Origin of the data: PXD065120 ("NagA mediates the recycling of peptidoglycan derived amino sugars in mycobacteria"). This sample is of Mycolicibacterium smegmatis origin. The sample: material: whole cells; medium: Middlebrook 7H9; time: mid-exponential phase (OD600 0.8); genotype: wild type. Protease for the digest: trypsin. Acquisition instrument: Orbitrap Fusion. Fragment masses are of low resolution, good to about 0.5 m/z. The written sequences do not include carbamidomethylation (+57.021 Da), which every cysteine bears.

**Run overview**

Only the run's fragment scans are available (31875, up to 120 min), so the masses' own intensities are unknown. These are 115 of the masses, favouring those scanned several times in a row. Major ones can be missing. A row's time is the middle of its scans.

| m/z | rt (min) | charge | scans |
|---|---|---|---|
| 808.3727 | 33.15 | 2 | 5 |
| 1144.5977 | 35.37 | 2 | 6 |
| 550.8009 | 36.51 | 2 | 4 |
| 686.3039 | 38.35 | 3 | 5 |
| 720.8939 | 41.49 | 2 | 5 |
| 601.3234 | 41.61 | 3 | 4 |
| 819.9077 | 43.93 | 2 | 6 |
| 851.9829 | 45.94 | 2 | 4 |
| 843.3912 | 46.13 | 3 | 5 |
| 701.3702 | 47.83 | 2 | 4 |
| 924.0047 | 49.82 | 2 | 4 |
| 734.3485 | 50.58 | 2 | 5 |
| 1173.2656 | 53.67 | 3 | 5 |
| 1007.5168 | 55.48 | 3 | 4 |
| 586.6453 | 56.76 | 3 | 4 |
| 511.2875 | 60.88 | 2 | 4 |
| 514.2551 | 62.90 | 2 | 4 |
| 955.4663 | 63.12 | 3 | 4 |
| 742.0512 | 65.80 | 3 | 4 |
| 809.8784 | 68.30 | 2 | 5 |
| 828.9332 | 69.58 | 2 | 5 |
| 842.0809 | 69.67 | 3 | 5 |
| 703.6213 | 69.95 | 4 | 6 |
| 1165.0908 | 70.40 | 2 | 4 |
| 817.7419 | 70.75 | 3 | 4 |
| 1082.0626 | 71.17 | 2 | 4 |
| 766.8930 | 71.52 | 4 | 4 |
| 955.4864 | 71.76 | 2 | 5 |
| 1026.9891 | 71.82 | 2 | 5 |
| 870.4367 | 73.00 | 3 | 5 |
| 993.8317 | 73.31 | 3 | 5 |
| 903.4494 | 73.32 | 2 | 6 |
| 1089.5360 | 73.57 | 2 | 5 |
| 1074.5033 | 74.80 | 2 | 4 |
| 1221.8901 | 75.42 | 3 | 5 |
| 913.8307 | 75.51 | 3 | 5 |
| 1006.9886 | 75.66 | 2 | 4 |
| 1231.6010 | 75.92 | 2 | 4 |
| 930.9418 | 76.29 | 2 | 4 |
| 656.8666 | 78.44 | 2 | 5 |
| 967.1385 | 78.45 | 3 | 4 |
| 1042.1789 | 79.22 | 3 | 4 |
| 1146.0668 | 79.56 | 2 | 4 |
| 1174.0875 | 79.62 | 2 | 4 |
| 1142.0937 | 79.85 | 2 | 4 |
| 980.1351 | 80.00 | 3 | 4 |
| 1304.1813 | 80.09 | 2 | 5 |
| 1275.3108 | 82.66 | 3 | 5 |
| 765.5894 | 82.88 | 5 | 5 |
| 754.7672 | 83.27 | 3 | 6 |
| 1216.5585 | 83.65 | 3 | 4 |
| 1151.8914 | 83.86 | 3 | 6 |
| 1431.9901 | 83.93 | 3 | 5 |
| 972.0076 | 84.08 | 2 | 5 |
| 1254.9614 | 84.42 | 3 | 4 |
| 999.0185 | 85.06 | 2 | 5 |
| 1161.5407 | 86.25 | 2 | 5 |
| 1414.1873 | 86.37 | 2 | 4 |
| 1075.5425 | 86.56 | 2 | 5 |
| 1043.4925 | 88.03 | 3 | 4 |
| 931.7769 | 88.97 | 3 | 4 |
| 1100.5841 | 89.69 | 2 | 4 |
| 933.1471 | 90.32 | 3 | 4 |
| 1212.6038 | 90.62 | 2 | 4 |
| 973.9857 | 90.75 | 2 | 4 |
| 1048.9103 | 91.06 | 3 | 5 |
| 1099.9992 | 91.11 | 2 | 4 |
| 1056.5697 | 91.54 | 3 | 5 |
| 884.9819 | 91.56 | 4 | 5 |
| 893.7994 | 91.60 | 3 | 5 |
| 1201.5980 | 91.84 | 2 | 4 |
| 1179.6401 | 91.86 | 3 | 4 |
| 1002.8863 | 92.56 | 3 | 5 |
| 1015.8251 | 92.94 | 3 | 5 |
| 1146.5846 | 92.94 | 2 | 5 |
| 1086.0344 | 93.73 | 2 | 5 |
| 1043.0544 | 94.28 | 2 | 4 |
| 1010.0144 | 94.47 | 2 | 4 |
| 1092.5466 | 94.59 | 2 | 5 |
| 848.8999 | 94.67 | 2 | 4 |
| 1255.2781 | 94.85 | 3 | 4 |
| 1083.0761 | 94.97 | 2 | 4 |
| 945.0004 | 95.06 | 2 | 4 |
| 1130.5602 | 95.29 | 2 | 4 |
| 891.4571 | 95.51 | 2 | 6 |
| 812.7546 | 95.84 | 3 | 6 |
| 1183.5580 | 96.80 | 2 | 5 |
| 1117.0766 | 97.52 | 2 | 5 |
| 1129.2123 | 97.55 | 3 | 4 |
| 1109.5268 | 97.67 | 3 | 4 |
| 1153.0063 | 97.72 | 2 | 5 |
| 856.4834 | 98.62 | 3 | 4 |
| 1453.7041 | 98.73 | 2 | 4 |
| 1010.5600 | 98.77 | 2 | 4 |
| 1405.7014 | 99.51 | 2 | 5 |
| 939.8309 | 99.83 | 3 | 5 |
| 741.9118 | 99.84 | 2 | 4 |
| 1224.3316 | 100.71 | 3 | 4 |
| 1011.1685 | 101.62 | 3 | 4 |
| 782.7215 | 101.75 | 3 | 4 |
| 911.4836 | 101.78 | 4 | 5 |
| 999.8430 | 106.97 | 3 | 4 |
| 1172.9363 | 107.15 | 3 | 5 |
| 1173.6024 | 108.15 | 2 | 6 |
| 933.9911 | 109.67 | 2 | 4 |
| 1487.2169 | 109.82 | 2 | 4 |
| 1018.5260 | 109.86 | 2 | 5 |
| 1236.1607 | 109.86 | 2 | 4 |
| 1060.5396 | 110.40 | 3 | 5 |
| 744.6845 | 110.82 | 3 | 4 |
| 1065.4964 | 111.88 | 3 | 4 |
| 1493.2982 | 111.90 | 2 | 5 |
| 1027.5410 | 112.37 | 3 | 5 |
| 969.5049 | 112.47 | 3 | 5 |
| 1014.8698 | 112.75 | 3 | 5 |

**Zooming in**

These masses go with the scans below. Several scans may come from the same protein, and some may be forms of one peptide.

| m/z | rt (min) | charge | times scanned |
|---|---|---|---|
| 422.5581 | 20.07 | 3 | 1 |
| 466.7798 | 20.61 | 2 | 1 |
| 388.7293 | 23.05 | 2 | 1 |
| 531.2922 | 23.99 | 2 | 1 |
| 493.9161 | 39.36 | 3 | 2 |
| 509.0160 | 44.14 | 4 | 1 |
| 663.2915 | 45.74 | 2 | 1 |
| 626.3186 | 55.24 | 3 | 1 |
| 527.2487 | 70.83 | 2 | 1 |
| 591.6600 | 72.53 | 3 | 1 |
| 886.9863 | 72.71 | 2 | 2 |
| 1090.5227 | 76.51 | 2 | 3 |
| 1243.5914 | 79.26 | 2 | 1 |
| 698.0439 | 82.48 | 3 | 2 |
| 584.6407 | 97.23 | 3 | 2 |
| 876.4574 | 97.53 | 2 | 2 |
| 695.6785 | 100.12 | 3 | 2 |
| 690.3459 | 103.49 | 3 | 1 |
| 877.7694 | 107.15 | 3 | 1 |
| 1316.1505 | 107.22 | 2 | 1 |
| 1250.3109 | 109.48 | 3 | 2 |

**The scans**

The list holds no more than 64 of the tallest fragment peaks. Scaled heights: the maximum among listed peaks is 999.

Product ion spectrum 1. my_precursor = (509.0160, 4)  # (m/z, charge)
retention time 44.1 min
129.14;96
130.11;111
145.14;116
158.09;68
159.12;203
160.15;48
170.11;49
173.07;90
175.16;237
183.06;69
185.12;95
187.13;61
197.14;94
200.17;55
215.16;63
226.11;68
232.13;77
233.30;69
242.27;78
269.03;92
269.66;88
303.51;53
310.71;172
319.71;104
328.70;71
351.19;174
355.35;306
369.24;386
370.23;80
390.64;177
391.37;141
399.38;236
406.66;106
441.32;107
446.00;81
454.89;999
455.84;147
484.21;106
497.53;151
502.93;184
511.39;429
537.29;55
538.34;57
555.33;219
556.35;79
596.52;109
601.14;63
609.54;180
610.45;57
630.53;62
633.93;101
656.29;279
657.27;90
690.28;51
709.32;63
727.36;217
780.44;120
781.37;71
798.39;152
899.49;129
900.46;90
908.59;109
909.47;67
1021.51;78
Ion assignments: y1+ = 175.16, y3+ = 369.24, y3++ = 185.12, y4+ = 484.21, y5+ = 555.33, y6+ = 656.29, y6++ = 328.70, y7+ = 727.36, y8+ = 798.39, y9+ = 899.49, b3+ = 351.19, b5++ = 319.71, b6++ = 355.35, b7+ = 780.44, b8+ = 908.59, b8++ = 454.89, b9+ = 1021.51, b9++ = 511.39, y1-NH3+ = 158.09, y5-NH3+ = 538.34, y9-H2O++ = 441.32, b2-NH3+ = 197.14, b11-H2O++ = 609.54, a1+ = 129.14, imm. W = 159.12, y3+ M+1 = 370.23, y5+ M+1 = 556.35, y6+ M+1 = 657.27, y9+ M+1 = 900.46, b8+ M+1 = 909.47
Peptide call: RGHWTAAQLLTAATADGHR, probability 0.99
Source protein: Formiminoglutamate deiminase (hutF, A0QRN5)

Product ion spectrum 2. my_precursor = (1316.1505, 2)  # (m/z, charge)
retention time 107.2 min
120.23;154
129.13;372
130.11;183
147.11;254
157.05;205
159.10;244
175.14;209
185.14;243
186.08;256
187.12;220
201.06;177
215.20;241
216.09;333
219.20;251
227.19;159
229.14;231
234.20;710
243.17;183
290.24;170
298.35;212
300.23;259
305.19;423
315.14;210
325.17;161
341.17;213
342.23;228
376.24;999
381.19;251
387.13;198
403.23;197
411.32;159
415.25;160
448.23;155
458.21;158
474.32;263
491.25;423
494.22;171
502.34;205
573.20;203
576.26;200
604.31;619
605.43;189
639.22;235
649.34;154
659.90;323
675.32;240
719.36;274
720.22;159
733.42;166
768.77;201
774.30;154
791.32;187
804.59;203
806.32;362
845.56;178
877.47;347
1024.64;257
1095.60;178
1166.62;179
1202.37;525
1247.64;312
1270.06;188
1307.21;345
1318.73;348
Ion assignments: y1+ = 147.11, y2+ = 234.20, y3+ = 305.19, y4+ = 376.24, y5+ = 491.25, y6+ = 604.31, y7+ = 719.36, y8+ = 806.32, y9+ = 877.47, y10+ = 1024.64, y11+ = 1095.60, y12+ = 1166.62, y22++ = 1202.37, b2+ = 229.14, b3+ = 342.23, b10+ = 1247.64, b11+ = 1318.73, b12++ = 733.42, b14++ = 804.59, y1-H2O+ = 129.13, y5-NH3+ = 474.32, b4-H2O+ = 411.32, a2+ = 201.06, precursor-H2O++ = 1307.21, imm. F = 120.23, y6+ M+1 = 605.43, y7+ M+1 = 720.22
Peptide call: LDLSQYRELEAFAAFASDLDAASK, probability 0.99
Source protein: ATP synthase subunit alpha (atpA, A0R202)

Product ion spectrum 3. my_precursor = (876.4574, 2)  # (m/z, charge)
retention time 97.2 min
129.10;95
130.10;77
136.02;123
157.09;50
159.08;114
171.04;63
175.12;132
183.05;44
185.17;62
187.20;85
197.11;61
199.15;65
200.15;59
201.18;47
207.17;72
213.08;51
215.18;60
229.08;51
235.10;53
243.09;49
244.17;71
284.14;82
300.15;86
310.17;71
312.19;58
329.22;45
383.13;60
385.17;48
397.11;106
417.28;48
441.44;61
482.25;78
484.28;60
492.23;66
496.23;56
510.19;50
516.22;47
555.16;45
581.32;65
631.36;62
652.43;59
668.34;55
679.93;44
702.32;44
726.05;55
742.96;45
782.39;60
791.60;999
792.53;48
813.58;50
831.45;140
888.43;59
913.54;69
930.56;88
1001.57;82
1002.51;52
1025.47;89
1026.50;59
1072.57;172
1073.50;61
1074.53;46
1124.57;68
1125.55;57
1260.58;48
Ion assignments: y1+ = 175.12, y5+ = 631.36, y7+ = 831.45, y8+ = 930.56, y9+ = 1001.57, y10+ = 1072.57, y14++ = 742.96, y15++ = 791.60, b2+ = 171.04, y1-H2O+ = 157.09, y8-NH3+ = 913.54, a7+ = 652.43, imm. W = 159.08, y9+ M+1 = 1002.51, y10+ M+1 = 1073.50
Peptide call: AVPPDSIAAVAEWAAQR, probability 0.99
Source protein: Formiminoglutamate deiminase (hutF, A0QRN5)

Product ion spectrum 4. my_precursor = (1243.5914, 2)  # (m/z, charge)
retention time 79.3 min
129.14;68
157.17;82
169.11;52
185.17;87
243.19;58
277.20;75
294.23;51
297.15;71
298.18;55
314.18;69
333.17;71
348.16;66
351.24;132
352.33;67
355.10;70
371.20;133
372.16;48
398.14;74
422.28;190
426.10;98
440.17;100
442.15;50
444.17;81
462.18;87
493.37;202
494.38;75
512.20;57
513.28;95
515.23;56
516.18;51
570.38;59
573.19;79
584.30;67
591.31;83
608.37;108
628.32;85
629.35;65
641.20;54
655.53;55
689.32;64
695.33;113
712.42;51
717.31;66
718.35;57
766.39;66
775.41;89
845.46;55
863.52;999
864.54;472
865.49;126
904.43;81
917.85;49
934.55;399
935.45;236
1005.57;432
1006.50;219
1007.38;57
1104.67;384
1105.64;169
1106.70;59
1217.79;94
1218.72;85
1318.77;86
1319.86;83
Ion assignments: y2+ = 294.23, y3+ = 351.24, y4+ = 422.28, y5+ = 493.37, y6+ = 608.37, y7+ = 695.33, y8+ = 766.39, y9+ = 863.52, y10+ = 934.55, y11+ = 1005.57, y12+ = 1104.67, y13+ = 1217.79, y14+ = 1318.77, b2+ = 185.17, b3+ = 314.18, b7+ = 628.32, b8+ = 775.41, b9+ = 904.43, y1-H2O+ = 129.14, y2-NH3+ = 277.20, y3-H2O+ = 333.17, y6-NH3+ = 591.31, y9-H2O+ = 845.46, a2+ = 157.17, y5+ M+1 = 494.38, y9+ M+1 = 864.54, y10+ M+1 = 935.45, y11+ M+1 = 1006.50, y12+ M+1 = 1105.64, y13+ M+1 = 1218.72, y14+ M+1 = 1319.86
Peptide call: ALEEGGAM[Oxidation]EYTTIVAAPASDAAGFK, probability 0.99
Source protein: ATP synthase subunit alpha (atpA, A0R202)

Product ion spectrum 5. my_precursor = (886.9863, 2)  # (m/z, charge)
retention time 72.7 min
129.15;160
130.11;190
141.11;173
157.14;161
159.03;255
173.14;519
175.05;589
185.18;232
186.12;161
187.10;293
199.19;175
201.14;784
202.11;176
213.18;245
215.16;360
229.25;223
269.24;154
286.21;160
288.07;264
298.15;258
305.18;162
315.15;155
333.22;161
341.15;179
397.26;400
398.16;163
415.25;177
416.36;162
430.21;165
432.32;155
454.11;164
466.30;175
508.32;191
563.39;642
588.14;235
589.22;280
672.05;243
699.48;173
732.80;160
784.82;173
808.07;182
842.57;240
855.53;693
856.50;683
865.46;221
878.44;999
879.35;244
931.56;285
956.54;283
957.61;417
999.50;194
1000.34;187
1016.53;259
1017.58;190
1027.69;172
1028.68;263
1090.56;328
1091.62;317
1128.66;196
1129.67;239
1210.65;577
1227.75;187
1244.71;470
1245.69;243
Ion assignments: y1+ = 175.05, y5+ = 563.39, y9+ = 931.56, y9++ = 466.30, b3+ = 315.15, b8+ = 842.57, b12+ = 1210.65, y1-H2O+ = 157.14, y2-NH3+ = 215.16, b3-NH3+ = 298.15, a1+ = 129.15, precursor-H2O++ = 878.44
Peptide call: RTGEVLSVPVGDAFLGR, probability 0.90
Source protein: ATP synthase subunit alpha (atpA, A0R202)

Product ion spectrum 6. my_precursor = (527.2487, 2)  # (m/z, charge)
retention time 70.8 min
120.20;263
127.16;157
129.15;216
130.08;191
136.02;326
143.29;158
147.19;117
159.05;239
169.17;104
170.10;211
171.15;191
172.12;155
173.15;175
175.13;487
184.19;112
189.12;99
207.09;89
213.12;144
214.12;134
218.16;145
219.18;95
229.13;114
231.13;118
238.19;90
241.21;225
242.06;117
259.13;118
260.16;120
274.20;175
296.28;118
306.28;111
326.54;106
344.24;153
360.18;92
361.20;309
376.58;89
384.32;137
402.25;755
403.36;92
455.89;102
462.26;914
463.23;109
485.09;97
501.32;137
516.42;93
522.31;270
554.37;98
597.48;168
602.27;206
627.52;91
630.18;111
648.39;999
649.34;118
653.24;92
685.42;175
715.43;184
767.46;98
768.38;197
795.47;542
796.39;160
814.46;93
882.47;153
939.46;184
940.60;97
Ion assignments: y1+ = 175.13, y2+ = 361.20, y3+ = 462.26, y4+ = 648.39, y5+ = 795.47, y6+ = 882.47, y7+ = 939.46, b3+ = 172.12, b4+ = 259.13, imm. F = 120.20, imm. W = 159.05, y3+ M+1 = 463.23, y4+ M+1 = 649.34, y5+ M+1 = 796.39, y7+ M+1 = 940.60
Peptide call: GGGSFWTWR, probability 0.99
Source protein: Formiminoglutamate deiminase (hutF, A0QRN5)

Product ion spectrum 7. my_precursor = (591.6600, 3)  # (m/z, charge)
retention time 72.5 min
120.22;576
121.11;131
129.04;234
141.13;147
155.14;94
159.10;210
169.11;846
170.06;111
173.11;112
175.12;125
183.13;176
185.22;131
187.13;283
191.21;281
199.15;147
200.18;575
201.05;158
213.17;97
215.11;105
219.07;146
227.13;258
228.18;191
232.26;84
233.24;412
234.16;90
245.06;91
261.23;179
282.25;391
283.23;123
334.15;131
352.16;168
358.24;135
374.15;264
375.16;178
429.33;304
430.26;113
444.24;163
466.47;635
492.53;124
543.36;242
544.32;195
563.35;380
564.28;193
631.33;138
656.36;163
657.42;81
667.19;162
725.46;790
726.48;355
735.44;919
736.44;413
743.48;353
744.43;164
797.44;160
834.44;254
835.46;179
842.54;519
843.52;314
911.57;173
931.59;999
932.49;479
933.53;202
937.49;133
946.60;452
The same neutral mass as scan 5, at another charge and at about the same time. Shared peaks include scan 5's b8+, y1+, y5+, y9+ and y9++.
Ion assignments: y1+ = 175.12, y2+ = 232.26, y5+ = 563.35, y5++ = 282.25, y7+ = 735.44, y8+ = 834.44, y9+ = 931.59, y9++ = 466.47, b4+ = 444.24, b5+ = 543.36, b6+ = 656.36, b7+ = 743.48, b8+ = 842.54, b7-H2O+ = 725.46, imm. F = 120.22, b6+ M+1 = 657.42, b7-H2O+ M+1 = 726.48, y7+ M+1 = 736.44, b7+ M+1 = 744.43, b8+ M+1 = 843.52, y9+ M+1 = 932.49
Peptide call: RTGEVLSVPVGDAFLGR, probability 0.99
Source protein: ATP synthase subunit alpha (atpA, A0R202)

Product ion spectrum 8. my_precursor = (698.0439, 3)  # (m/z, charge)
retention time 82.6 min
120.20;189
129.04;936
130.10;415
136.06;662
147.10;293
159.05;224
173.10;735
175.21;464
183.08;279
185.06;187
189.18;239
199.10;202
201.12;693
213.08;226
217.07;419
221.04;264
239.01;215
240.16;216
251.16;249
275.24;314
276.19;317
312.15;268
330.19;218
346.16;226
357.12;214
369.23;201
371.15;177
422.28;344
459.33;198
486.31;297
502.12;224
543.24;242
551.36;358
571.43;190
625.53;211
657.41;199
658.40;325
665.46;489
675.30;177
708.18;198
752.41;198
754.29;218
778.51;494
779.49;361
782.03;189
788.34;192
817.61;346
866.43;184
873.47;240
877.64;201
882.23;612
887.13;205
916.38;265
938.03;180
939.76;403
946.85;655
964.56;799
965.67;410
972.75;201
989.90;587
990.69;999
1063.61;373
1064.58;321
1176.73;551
Ion assignments: y1+ = 147.10, y2+ = 275.24, y3+ = 422.28, y4+ = 551.36, y4++ = 276.19, y5+ = 665.46, y6+ = 778.51, y7+ = 877.64, y8+ = 964.56, y9+ = 1063.61, y10+ = 1176.73, y13++ = 782.03, y14++ = 817.61, y15++ = 882.23, y16++ = 946.85, y17++ = 989.90, b2+ = 201.12, b3+ = 330.19, b7+ = 788.34, b8+ = 916.38, y1-H2O+ = 129.04, b2-H2O+ = 183.08, b3-H2O+ = 312.15, a2+ = 173.10, imm. F = 120.20, y8+ M+1 = 965.67, y9+ M+1 = 1064.58
Peptide call: LSEEAEEKLVSVINEFKK, probability 0.99
Source protein: ATP synthase subunit alpha (atpA, A0R202)

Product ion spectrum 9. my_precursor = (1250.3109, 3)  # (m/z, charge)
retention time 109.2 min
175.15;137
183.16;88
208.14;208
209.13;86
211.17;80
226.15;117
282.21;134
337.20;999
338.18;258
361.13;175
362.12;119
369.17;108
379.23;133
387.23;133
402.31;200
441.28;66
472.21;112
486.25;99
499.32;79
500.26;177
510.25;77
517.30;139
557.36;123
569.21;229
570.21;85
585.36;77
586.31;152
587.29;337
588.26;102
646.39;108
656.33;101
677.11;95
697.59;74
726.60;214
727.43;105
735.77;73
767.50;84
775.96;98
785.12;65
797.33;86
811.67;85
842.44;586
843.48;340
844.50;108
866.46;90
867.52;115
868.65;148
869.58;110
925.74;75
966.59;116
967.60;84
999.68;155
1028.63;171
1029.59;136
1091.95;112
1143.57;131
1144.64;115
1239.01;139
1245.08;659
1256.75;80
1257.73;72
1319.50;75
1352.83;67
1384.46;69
Ion assignments: y1+ = 175.15, y3+ = 402.31, y5+ = 646.39, y7+ = 842.44, y9+ = 1028.63, y10+ = 1143.57, y11+ = 1256.75, y12++ = 697.59, y17++ = 925.74, b2+ = 226.15, b10++ = 557.36, b14++ = 785.12, b2-H2O+ = 208.14, b3-NH3+ = 337.20, b5-H2O+ = 586.31, b5-NH3+ = 587.29, b7-NH3+ = 797.33, b8-H2O+ = 867.52, b9-H2O+ = 966.59, b4-NH3+ or y4-NH3+ = 500.26, y4+ or b4+ = 517.30, b5-NH3+ M+1 = 588.26, y7+ M+1 = 843.48, b9-H2O+ M+1 = 967.60, y9+ M+1 = 1029.59, y10+ M+1 = 1144.64, y11+ M+1 = 1257.73
Peptide call: QPQYSPLAVEEQVVAIFLGTQGHLDSVPVEDVQR, probability 0.90
Source protein: ATP synthase subunit alpha (atpA, A0R202)

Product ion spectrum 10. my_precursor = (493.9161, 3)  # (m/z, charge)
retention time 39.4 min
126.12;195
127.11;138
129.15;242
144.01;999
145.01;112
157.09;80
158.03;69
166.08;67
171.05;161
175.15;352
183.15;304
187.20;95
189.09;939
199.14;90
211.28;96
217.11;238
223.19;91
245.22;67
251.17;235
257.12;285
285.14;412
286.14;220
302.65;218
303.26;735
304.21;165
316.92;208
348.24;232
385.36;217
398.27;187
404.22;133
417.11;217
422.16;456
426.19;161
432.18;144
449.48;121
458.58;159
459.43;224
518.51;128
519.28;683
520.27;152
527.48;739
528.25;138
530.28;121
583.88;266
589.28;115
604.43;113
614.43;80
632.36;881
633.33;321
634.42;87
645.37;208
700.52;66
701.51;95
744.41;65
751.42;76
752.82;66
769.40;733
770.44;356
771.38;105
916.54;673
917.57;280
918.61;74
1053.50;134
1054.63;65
Ion assignments: y1+ = 175.15, y2+ = 303.26, y3+ = 432.18, y4+ = 519.28, y5+ = 632.36, y5++ = 316.92, y6+ = 769.40, y6++ = 385.36, y7+ = 916.54, y8+ = 1053.50, y8++ = 527.48, y9++ = 583.88, y10+++ = 422.16, b2+ = 217.11, b10++ = 589.28, y1-H2O+ = 157.09, y2-H2O+ = 285.14, y5-H2O+ = 614.43, y6-H2O+ = 751.42, b2-H2O+ = 199.14, a2+ = 189.09, y4+ M+1 = 520.27, y5+ M+1 = 633.33, y6+ M+1 = 770.44, y7+ M+1 = 917.57, y8+ M+1 = 1054.63
Peptide call: DTPLHFHLSEQR, probability 0.99
Source protein: Formiminoglutamate deiminase (hutF, A0QRN5)

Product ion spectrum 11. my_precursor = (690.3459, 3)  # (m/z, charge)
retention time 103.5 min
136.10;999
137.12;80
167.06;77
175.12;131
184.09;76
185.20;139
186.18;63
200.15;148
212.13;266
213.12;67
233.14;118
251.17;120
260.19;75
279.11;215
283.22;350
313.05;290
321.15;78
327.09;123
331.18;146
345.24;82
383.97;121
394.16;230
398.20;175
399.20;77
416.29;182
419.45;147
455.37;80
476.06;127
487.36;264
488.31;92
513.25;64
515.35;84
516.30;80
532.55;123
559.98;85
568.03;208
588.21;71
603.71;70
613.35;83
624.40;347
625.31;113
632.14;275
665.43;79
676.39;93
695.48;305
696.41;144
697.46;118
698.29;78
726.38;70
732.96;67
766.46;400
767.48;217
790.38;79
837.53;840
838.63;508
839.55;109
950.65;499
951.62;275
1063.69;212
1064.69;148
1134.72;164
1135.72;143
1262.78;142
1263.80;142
Ion assignments: y1+ = 175.12, y3+ = 345.24, y4+ = 416.29, y5+ = 487.36, y6+ = 624.40, y7+ = 695.48, y8+ = 766.46, y8++ = 383.97, y9+ = 837.53, y9++ = 419.45, y10+ = 950.65, y10++ = 476.06, y11+ = 1063.69, y11++ = 532.55, y12+ = 1134.72, y12++ = 568.03, y13++ = 603.71, y14+ = 1262.78, y14++ = 632.14, y16++ = 732.96, b2+ = 279.11, b3+ = 394.16, b6+ = 676.39, y4-H2O+ = 398.20, b5-NH3+ = 588.21, a2+ = 251.17, imm. Y = 136.10, y5+ M+1 = 488.31, y6+ M+1 = 625.31, y7+ M+1 = 696.41, y8+ M+1 = 767.48, y10+ M+1 = 951.62, y11+ M+1 = 1064.69, y12+ M+1 = 1135.72, y14+ M+1 = 1263.80
Peptide call: YDDPNAMGAALIAAAHAAGIR, probability 0.99
Source protein: Formiminoglutamate deiminase (hutF, A0QRN5)

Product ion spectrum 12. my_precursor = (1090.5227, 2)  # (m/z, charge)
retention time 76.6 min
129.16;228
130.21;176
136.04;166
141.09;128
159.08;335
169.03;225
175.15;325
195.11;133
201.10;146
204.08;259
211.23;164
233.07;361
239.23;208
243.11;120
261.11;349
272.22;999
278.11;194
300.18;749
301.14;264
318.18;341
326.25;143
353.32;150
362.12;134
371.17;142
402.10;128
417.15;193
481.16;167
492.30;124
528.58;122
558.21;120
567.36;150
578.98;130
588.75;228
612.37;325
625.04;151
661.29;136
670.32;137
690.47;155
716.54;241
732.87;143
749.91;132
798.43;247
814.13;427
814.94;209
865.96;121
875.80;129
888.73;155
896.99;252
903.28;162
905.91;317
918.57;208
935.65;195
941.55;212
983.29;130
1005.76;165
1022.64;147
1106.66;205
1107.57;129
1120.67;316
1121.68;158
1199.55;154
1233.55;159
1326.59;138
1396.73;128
Ion assignments: y2+ = 204.08, y3+ = 318.18, y4+ = 481.16, y5+ = 612.37, y6+ = 798.43, y7+ = 935.65, y9+ = 1120.67, y10+ = 1233.55, y16++ = 905.91, b2+ = 300.18, b3+ = 371.17, y1-H2O+ = 129.16, b3-H2O+ = 353.32, a2+ = 272.22, imm. Y = 136.04, y9+ M+1 = 1121.68
Peptide call: WLAPYTGSAIGQHWMYNGK, probability 0.99
Source protein: ATP synthase subunit alpha (atpA, A0R202)

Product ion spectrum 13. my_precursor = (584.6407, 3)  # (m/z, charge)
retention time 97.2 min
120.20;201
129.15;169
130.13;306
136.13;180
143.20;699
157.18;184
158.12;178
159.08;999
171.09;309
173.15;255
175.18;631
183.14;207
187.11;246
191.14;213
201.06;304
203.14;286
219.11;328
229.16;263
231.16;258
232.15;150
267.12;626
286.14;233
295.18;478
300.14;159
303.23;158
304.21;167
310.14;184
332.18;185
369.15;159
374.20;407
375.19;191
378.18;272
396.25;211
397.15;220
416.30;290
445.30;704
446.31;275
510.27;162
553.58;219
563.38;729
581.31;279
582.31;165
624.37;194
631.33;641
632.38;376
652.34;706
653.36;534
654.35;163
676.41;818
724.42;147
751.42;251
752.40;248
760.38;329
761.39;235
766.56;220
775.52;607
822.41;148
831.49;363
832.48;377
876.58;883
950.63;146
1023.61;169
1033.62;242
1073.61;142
Same neutral mass as scan 3, in a different charge state and at about the same time. Recurring here: that scan's b2+, y1+, y5+ and y7+.
Ion assignments: y1+ = 175.18, y2+ = 303.23, y3+ = 374.20, y4+ = 445.30, y5+ = 631.33, y6+ = 760.38, y7+ = 831.49, y7++ = 416.30, b2+ = 171.09, b8+ = 751.42, b9+ = 822.41, y1-H2O+ = 157.18, y2-NH3+ = 286.14, a2+ = 143.20, imm. W = 159.08, y4+ M+1 = 446.31
Peptide call: AVPPDSIAAVAEWAAQR, probability 0.99
Source protein: Formiminoglutamate deiminase (hutF, A0QRN5)

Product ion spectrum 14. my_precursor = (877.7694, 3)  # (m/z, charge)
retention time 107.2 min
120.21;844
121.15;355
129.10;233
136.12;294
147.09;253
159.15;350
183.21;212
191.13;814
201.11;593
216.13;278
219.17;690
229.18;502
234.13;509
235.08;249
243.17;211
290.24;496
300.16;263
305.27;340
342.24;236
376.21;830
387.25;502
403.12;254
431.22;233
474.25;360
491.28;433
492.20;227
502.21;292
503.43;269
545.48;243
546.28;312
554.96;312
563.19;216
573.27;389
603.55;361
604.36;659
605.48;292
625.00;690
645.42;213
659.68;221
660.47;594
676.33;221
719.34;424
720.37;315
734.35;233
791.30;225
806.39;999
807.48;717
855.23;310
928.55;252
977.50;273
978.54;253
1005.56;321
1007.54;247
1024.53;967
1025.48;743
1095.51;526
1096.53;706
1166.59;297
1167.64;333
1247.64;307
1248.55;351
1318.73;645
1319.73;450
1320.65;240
The same neutral mass as scan 2, at another charge and at about the same time. Recurring here: that scan's y4+, y5+, y6+, y7+, y8+, y10+, y11+ and y12+.
Ion assignments: y1+ = 147.09, y2+ = 234.13, y3+ = 305.27, y4+ = 376.21, y5+ = 491.28, y6+ = 604.36, y7+ = 719.34, y8+ = 806.39, y10+ = 1024.53, y11+ = 1095.51, y12+ = 1166.59, b2+ = 229.18, b3+ = 342.24, b8+ = 1005.56, b10+ = 1247.64, b11+ = 1318.73, y1-H2O+ = 129.10, y2-H2O+ = 216.13, y10-NH3+ = 1007.54, a2+ = 201.11, a8+ = 977.50, imm. F = 120.21, imm. Y = 136.12, y6+ M+1 = 605.48, y10+ M+1 = 1025.48, b11+ M+1 = 1319.73
Peptide call: LDLSQYRELEAFAAFASDLDAASK, probability 0.99
Source protein: ATP synthase subunit alpha (atpA, A0R202)

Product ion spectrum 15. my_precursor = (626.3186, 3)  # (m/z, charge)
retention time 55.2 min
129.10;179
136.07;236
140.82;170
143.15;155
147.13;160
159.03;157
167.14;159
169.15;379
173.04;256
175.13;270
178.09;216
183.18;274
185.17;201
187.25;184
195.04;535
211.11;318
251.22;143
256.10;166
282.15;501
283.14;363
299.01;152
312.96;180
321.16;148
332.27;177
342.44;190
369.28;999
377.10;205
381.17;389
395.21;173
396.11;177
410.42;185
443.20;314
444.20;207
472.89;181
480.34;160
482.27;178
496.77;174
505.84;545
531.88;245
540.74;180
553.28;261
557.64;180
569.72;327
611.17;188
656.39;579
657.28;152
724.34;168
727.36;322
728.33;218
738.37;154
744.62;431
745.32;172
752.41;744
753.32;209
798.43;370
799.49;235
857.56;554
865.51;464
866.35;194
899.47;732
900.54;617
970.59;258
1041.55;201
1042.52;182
Compared with scan 1, the neutral mass is about 156.10 Da lighter. Shared peaks include scan 1's y1+, y3+, y3++, y6+, y7+, y8+ and y9+. Moved by the same mass: that scan's b3+ to 195.04 (b2+ here), b8+ to 752.41 (b7+ here), b9+ to 865.51 (b8+ here).
Ion assignments: y1+ = 175.13, y3+ = 369.28, y3++ = 185.17, y6+ = 656.39, y7+ = 727.36, y8+ = 798.43, y9+ = 899.47, b2+ = 195.04, b3+ = 381.17, b4+ = 482.27, b5+ = 553.28, b6++ = 312.96, b7+ = 752.41, b8+ = 865.51, a2+ = 167.14, a7+ = 724.34, imm. W = 159.03, y6+ M+1 = 657.28, b7+ M+1 = 753.32, y8+ M+1 = 799.49, b8+ M+1 = 866.35
Peptide call: GHWTAAQLLTAATADGHR, probability 0.99
Source protein: Formiminoglutamate deiminase (hutF, A0QRN5)

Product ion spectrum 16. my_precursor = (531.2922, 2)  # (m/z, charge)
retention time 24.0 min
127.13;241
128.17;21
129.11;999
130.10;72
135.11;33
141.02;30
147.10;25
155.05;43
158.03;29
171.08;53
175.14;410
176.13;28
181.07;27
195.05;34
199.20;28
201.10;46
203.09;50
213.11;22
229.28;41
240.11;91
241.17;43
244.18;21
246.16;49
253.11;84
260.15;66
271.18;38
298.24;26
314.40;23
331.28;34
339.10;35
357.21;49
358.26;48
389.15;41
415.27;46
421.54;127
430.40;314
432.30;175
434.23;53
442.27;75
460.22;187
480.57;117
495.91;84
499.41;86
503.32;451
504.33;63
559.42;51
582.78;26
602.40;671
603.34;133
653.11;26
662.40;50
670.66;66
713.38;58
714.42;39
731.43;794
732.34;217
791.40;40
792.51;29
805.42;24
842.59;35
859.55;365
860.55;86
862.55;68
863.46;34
Ion assignments: y4+ = 432.30, y5+ = 503.32, y6+ = 602.40, y7+ = 731.43, y8+ = 859.55, y8++ = 430.40, y9++ = 495.91, b2+ = 203.09, b3+ = 331.28, b4+ = 460.22, b5+ = 559.42, y4-NH3+ = 415.27, y7-H2O+ = 713.38, y8-NH3+ = 842.59, y8-H2O++ = 421.54, b4-H2O+ = 442.27, y1+ or a2+ = 175.14, y5+ M+1 = 504.33, y6+ M+1 = 603.34, y7+ M+1 = 732.34, y8+ M+1 = 860.55
Peptide call: AMKEVAGSLR, probability 0.99
Source protein: ATP synthase subunit alpha (atpA, A0R202)

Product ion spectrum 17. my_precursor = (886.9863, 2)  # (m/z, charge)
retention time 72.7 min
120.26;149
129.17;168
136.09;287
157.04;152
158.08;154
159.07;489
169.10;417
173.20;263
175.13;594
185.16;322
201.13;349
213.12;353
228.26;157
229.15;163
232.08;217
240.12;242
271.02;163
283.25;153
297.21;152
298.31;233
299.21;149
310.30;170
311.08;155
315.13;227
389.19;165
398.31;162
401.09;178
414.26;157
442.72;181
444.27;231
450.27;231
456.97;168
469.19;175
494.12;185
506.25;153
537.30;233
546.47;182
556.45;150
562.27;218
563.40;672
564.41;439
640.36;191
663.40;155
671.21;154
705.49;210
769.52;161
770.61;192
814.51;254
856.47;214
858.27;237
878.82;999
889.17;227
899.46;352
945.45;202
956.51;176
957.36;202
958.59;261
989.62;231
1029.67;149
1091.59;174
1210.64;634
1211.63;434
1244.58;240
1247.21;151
The same precursor as scan 5 and at about the same time. The peaks in common include scan 5's b3+, b12+, y1+ and y5+.
Ion assignments: y1+ = 175.13, y2+ = 232.08, y5+ = 563.40, b3+ = 315.13, b4+ = 444.27, b12+ = 1210.64, y1-H2O+ = 157.04, y1-NH3+ = 158.08, b2-H2O+ = 240.12, b3-H2O+ = 297.21, a1+ = 129.17, a8+ = 814.51, precursor-NH3++ = 878.82, b12+ M+1 = 1211.63
Peptide call: RTGEVLSVPVGDAFLGR, probability 0.90
Source protein: ATP synthase subunit alpha (atpA, A0R202)

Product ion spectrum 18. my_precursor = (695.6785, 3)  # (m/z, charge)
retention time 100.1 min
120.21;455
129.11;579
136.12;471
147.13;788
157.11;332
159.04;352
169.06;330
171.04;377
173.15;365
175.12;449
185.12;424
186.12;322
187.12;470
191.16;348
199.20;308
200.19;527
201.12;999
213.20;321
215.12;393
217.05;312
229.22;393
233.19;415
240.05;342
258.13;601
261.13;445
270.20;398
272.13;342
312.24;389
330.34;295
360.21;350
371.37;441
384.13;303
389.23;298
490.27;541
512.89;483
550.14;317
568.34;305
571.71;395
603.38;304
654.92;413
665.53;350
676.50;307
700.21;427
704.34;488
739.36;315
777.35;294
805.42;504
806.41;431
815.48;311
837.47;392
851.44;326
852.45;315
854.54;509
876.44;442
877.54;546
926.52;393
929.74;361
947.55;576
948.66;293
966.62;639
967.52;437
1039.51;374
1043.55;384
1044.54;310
Ion assignments: y1+ = 147.13, y3+ = 389.23, y4+ = 490.27, y6+ = 704.34, y7+ = 851.44, y8+ = 966.62, y12++ = 654.92, b5+ = 550.14, b7+ = 777.35, y1-H2O+ = 129.11, a2+ = 191.16, imm. F = 120.21, imm. Y = 136.12, y8+ M+1 = 967.52
Peptide call: MSAPYVQGATIDFVDTIEK, probability 0.90
Source protein: HesB/YadR/YfhF family protein (MSMEG_4272, A0R061)

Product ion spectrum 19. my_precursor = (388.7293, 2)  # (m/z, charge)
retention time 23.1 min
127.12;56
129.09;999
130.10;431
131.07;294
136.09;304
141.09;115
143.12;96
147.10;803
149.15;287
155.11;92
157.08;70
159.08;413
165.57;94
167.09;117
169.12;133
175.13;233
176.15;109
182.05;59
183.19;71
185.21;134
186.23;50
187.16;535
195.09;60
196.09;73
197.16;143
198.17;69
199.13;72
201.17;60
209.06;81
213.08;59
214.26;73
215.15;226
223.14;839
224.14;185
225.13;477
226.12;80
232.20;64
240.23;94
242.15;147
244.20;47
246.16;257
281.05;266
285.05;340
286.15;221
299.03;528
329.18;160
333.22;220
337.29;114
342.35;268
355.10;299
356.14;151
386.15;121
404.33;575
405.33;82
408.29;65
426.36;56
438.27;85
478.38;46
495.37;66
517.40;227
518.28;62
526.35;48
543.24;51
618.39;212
Ion assignments: y1+ = 147.10, y2+ = 246.16, y3+ = 333.22, y4+ = 404.33, y5+ = 517.40, y6+ = 618.39, b2+ = 159.08, y1-H2O+ = 129.09, b2-H2O+ = 141.09, b3-H2O+ = 242.15, b5-H2O+ = 426.36, a3+ = 232.20, y4+ M+1 = 405.33, y5+ M+1 = 518.28
Peptide call: GTTIASVK, probability 0.99
Source protein: ATP synthase subunit alpha (atpA, A0R202)

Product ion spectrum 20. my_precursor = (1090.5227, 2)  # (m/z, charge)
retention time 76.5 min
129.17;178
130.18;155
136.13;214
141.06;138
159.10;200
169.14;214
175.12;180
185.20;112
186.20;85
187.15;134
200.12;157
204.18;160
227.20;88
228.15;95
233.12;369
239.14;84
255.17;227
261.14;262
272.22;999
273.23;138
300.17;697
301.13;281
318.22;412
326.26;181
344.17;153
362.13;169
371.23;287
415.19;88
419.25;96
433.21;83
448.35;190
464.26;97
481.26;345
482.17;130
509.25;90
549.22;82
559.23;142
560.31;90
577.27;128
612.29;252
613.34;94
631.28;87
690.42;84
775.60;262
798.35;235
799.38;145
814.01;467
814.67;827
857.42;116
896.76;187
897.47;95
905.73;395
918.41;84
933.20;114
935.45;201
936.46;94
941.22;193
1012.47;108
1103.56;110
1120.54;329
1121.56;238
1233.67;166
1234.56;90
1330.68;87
The same precursor as scan 12 and at about the same time. Shared peaks include that scan's y3+, y4+, y5+, y6+, y7+, y9+, y10+ and y16++.
Ion assignments: y2+ = 204.18, y3+ = 318.22, y4+ = 481.26, y5+ = 612.29, y6+ = 798.35, y7+ = 935.45, y9+ = 1120.54, y10+ = 1233.67, y14++ = 775.60, y16++ = 905.73, y17++ = 941.22, b2+ = 300.17, b3+ = 371.23, b5+ = 631.28, y1-H2O+ = 129.17, y2-NH3+ = 187.15, y4-NH3+ = 464.26, y7-NH3+ = 918.41, a2+ = 272.22, imm. Y = 136.13, y4+ M+1 = 482.17, y6+ M+1 = 799.38, y7+ M+1 = 936.46, y9+ M+1 = 1121.56, y10+ M+1 = 1234.56
Peptide call: WLAPYTGSAIGQHWMYNGK, probability 0.99
Source protein: ATP synthase subunit alpha (atpA, A0R202)

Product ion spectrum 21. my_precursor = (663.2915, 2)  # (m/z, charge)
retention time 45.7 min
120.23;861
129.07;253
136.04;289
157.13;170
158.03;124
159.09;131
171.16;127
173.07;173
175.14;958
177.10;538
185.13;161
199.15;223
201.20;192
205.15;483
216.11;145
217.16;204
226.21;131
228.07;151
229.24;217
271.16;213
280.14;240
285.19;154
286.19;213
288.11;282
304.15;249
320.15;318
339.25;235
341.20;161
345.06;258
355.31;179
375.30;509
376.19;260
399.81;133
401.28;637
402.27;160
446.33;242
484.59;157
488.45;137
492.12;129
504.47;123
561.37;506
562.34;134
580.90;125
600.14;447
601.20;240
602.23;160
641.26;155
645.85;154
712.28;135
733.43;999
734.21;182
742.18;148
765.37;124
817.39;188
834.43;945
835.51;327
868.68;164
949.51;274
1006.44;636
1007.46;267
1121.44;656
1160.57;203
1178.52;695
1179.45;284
Ion assignments: y1+ = 175.14, y2+ = 304.15, y3+ = 375.30, y4+ = 561.37, y6+ = 733.43, y7+ = 834.43, y8+ = 949.51, y9+ = 1006.44, y10+ = 1121.44, y11+ = 1178.52, b2+ = 205.15, b3+ = 320.15, b5+ = 492.12, b8+ = 765.37, y1-H2O+ = 157.13, y2-H2O+ = 286.19, y7-NH3+ = 817.39, a2+ = 177.10, imm. W = 159.09, y4+ M+1 = 562.34, y7+ M+1 = 835.51, y9+ M+1 = 1007.46, y11+ M+1 = 1179.45
Peptide call: FGDGDTATWAER, probability 0.99
Source protein: Formiminoglutamate deiminase (hutF, A0QRN5)

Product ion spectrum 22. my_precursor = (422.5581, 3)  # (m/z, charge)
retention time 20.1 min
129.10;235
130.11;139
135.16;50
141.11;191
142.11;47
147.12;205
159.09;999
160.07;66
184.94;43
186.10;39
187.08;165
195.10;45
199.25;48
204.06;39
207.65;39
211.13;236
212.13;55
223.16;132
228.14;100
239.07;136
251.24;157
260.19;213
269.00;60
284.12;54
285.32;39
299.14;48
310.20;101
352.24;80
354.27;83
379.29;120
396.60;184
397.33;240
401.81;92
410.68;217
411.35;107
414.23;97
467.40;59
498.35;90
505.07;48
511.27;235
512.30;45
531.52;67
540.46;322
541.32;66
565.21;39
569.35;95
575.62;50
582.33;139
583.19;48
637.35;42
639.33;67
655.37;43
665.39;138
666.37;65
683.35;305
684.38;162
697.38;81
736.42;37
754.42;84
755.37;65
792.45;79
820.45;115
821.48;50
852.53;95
Ion assignments: y1+ = 147.12, y2+ = 260.19, y3+ = 397.33, y4+ = 498.35, y5+ = 569.35, y8+ = 852.53, y10++ = 540.46, b2+ = 187.08, b4+ = 414.23, b4++ = 207.65, b5+ = 511.27, b6+ = 582.33, b7+ = 697.38, y1-H2O+ = 129.10, y3-H2O+ = 379.29, a2+ = 159.09, b5+ M+1 = 512.30, b6+ M+1 = 583.19
Peptide call: DAARPADATHLK, probability 0.99
Source protein: Formiminoglutamate deiminase (hutF, A0QRN5)

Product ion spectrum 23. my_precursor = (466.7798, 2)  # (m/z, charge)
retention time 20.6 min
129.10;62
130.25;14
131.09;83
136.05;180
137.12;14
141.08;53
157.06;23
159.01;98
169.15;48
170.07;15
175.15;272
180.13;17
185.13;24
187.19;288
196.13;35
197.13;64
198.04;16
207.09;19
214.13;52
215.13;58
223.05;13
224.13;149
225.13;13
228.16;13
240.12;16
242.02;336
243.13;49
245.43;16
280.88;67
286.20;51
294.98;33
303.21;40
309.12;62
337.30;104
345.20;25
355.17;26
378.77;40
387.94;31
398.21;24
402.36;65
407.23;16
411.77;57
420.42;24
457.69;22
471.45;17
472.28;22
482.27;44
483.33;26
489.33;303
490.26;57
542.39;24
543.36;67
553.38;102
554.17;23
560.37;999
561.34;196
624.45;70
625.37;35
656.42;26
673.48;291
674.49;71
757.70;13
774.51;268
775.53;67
Compared with scan 19, the neutral mass is about 156.10 Da heavier. Recurring here: that scan's b2+. Shifted by that mass: scan 19's y1+ to 303.21 (y2+ here), y2+ to 402.36 (y3+ here), y3+ to 489.33 (y4+ here), y4+ to 560.37 (y5+ here), y5+ to 673.48 (y6+ here).
Ion assignments: y1+ = 175.15, y2+ = 303.21, y3+ = 402.36, y4+ = 489.33, y5+ = 560.37, y6+ = 673.48, y6++ = 337.30, y7+ = 774.51, b2+ = 159.01, y2-NH3+ = 286.20, y4-NH3+ = 472.28, y5-H2O+ = 542.39, y5-NH3+ = 543.36, y6-NH3+ = 656.42, b2-H2O+ = 141.08, b3-H2O+ = 242.02, b4-H2O+ = 355.17, a2+ = 131.09, a4+ = 345.20, y4+ M+1 = 490.26, y5+ M+1 = 561.34, y6+ M+1 = 674.49, y7+ M+1 = 775.53
Peptide call: GTTIASVKR, probability 0.99
Source protein: ATP synthase subunit alpha (atpA, A0R202)

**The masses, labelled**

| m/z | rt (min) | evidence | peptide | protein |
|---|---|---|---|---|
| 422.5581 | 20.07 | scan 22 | DAARPADATHLK | hutF |
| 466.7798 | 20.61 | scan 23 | GTTIASVKR | atpA |
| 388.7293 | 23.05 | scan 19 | GTTIASVK | atpA |
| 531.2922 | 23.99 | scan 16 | AMKEVAGSLR | atpA |
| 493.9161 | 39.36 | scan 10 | DTPLHFHLSEQR | hutF |
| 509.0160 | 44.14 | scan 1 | RGHWTAAQLLTAATADGHR | hutF |
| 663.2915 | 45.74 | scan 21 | FGDGDTATWAER | hutF |
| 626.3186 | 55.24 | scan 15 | GHWTAAQLLTAATADGHR | hutF |
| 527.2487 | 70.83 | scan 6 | GGGSFWTWR | hutF |
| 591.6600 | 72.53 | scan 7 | RTGEVLSVPVGDAFLGR | atpA |
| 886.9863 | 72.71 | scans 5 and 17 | RTGEVLSVPVGDAFLGR | atpA |
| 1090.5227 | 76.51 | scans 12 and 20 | WLAPYTGSAIGQHWMYNGK | atpA |
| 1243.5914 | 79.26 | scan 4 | ALEEGGAM[Oxidation]EYTTIVAAPASDAAGFK | atpA |
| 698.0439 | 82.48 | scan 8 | LSEEAEEKLVSVINEFKK | atpA |
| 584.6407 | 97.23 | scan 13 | AVPPDSIAAVAEWAAQR | hutF |
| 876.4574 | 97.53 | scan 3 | AVPPDSIAAVAEWAAQR | hutF |
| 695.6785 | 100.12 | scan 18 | MSAPYVQGATIDFVDTIEK | HesB/YadR/YfhF family protein (A0R061) |
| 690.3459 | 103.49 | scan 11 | YDDPNAMGAALIAAAHAAGIR | hutF |
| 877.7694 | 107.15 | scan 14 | LDLSQYRELEAFAAFASDLDAASK | atpA |
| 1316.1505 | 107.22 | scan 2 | LDLSQYRELEAFAAFASDLDAASK | atpA |
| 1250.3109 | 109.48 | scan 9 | QPQYSPLAVEEQVVAIFLGTQGHLDSVPVEDVQR | atpA |

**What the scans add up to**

- Scans 1, 3, 6, 10, 11, 13, 15, 21 and 22: 8 peptides of Formiminoglutamate deiminase (hutF, A0QRN5). These scans cover residues 35-46, 72-80, 129-149, 173-184, 205-233 and 341-359 of its 443 residues.
- Scans 2, 4, 5, 7, 8, 9, 12, 14, 16, 17, 19, 20 and 23: 9 peptides of ATP synthase subunit alpha (atpA, A0R202). These scans cover residues 93-109, 213-265, 385-418, 433-466 and 492-509 of its 548 residues.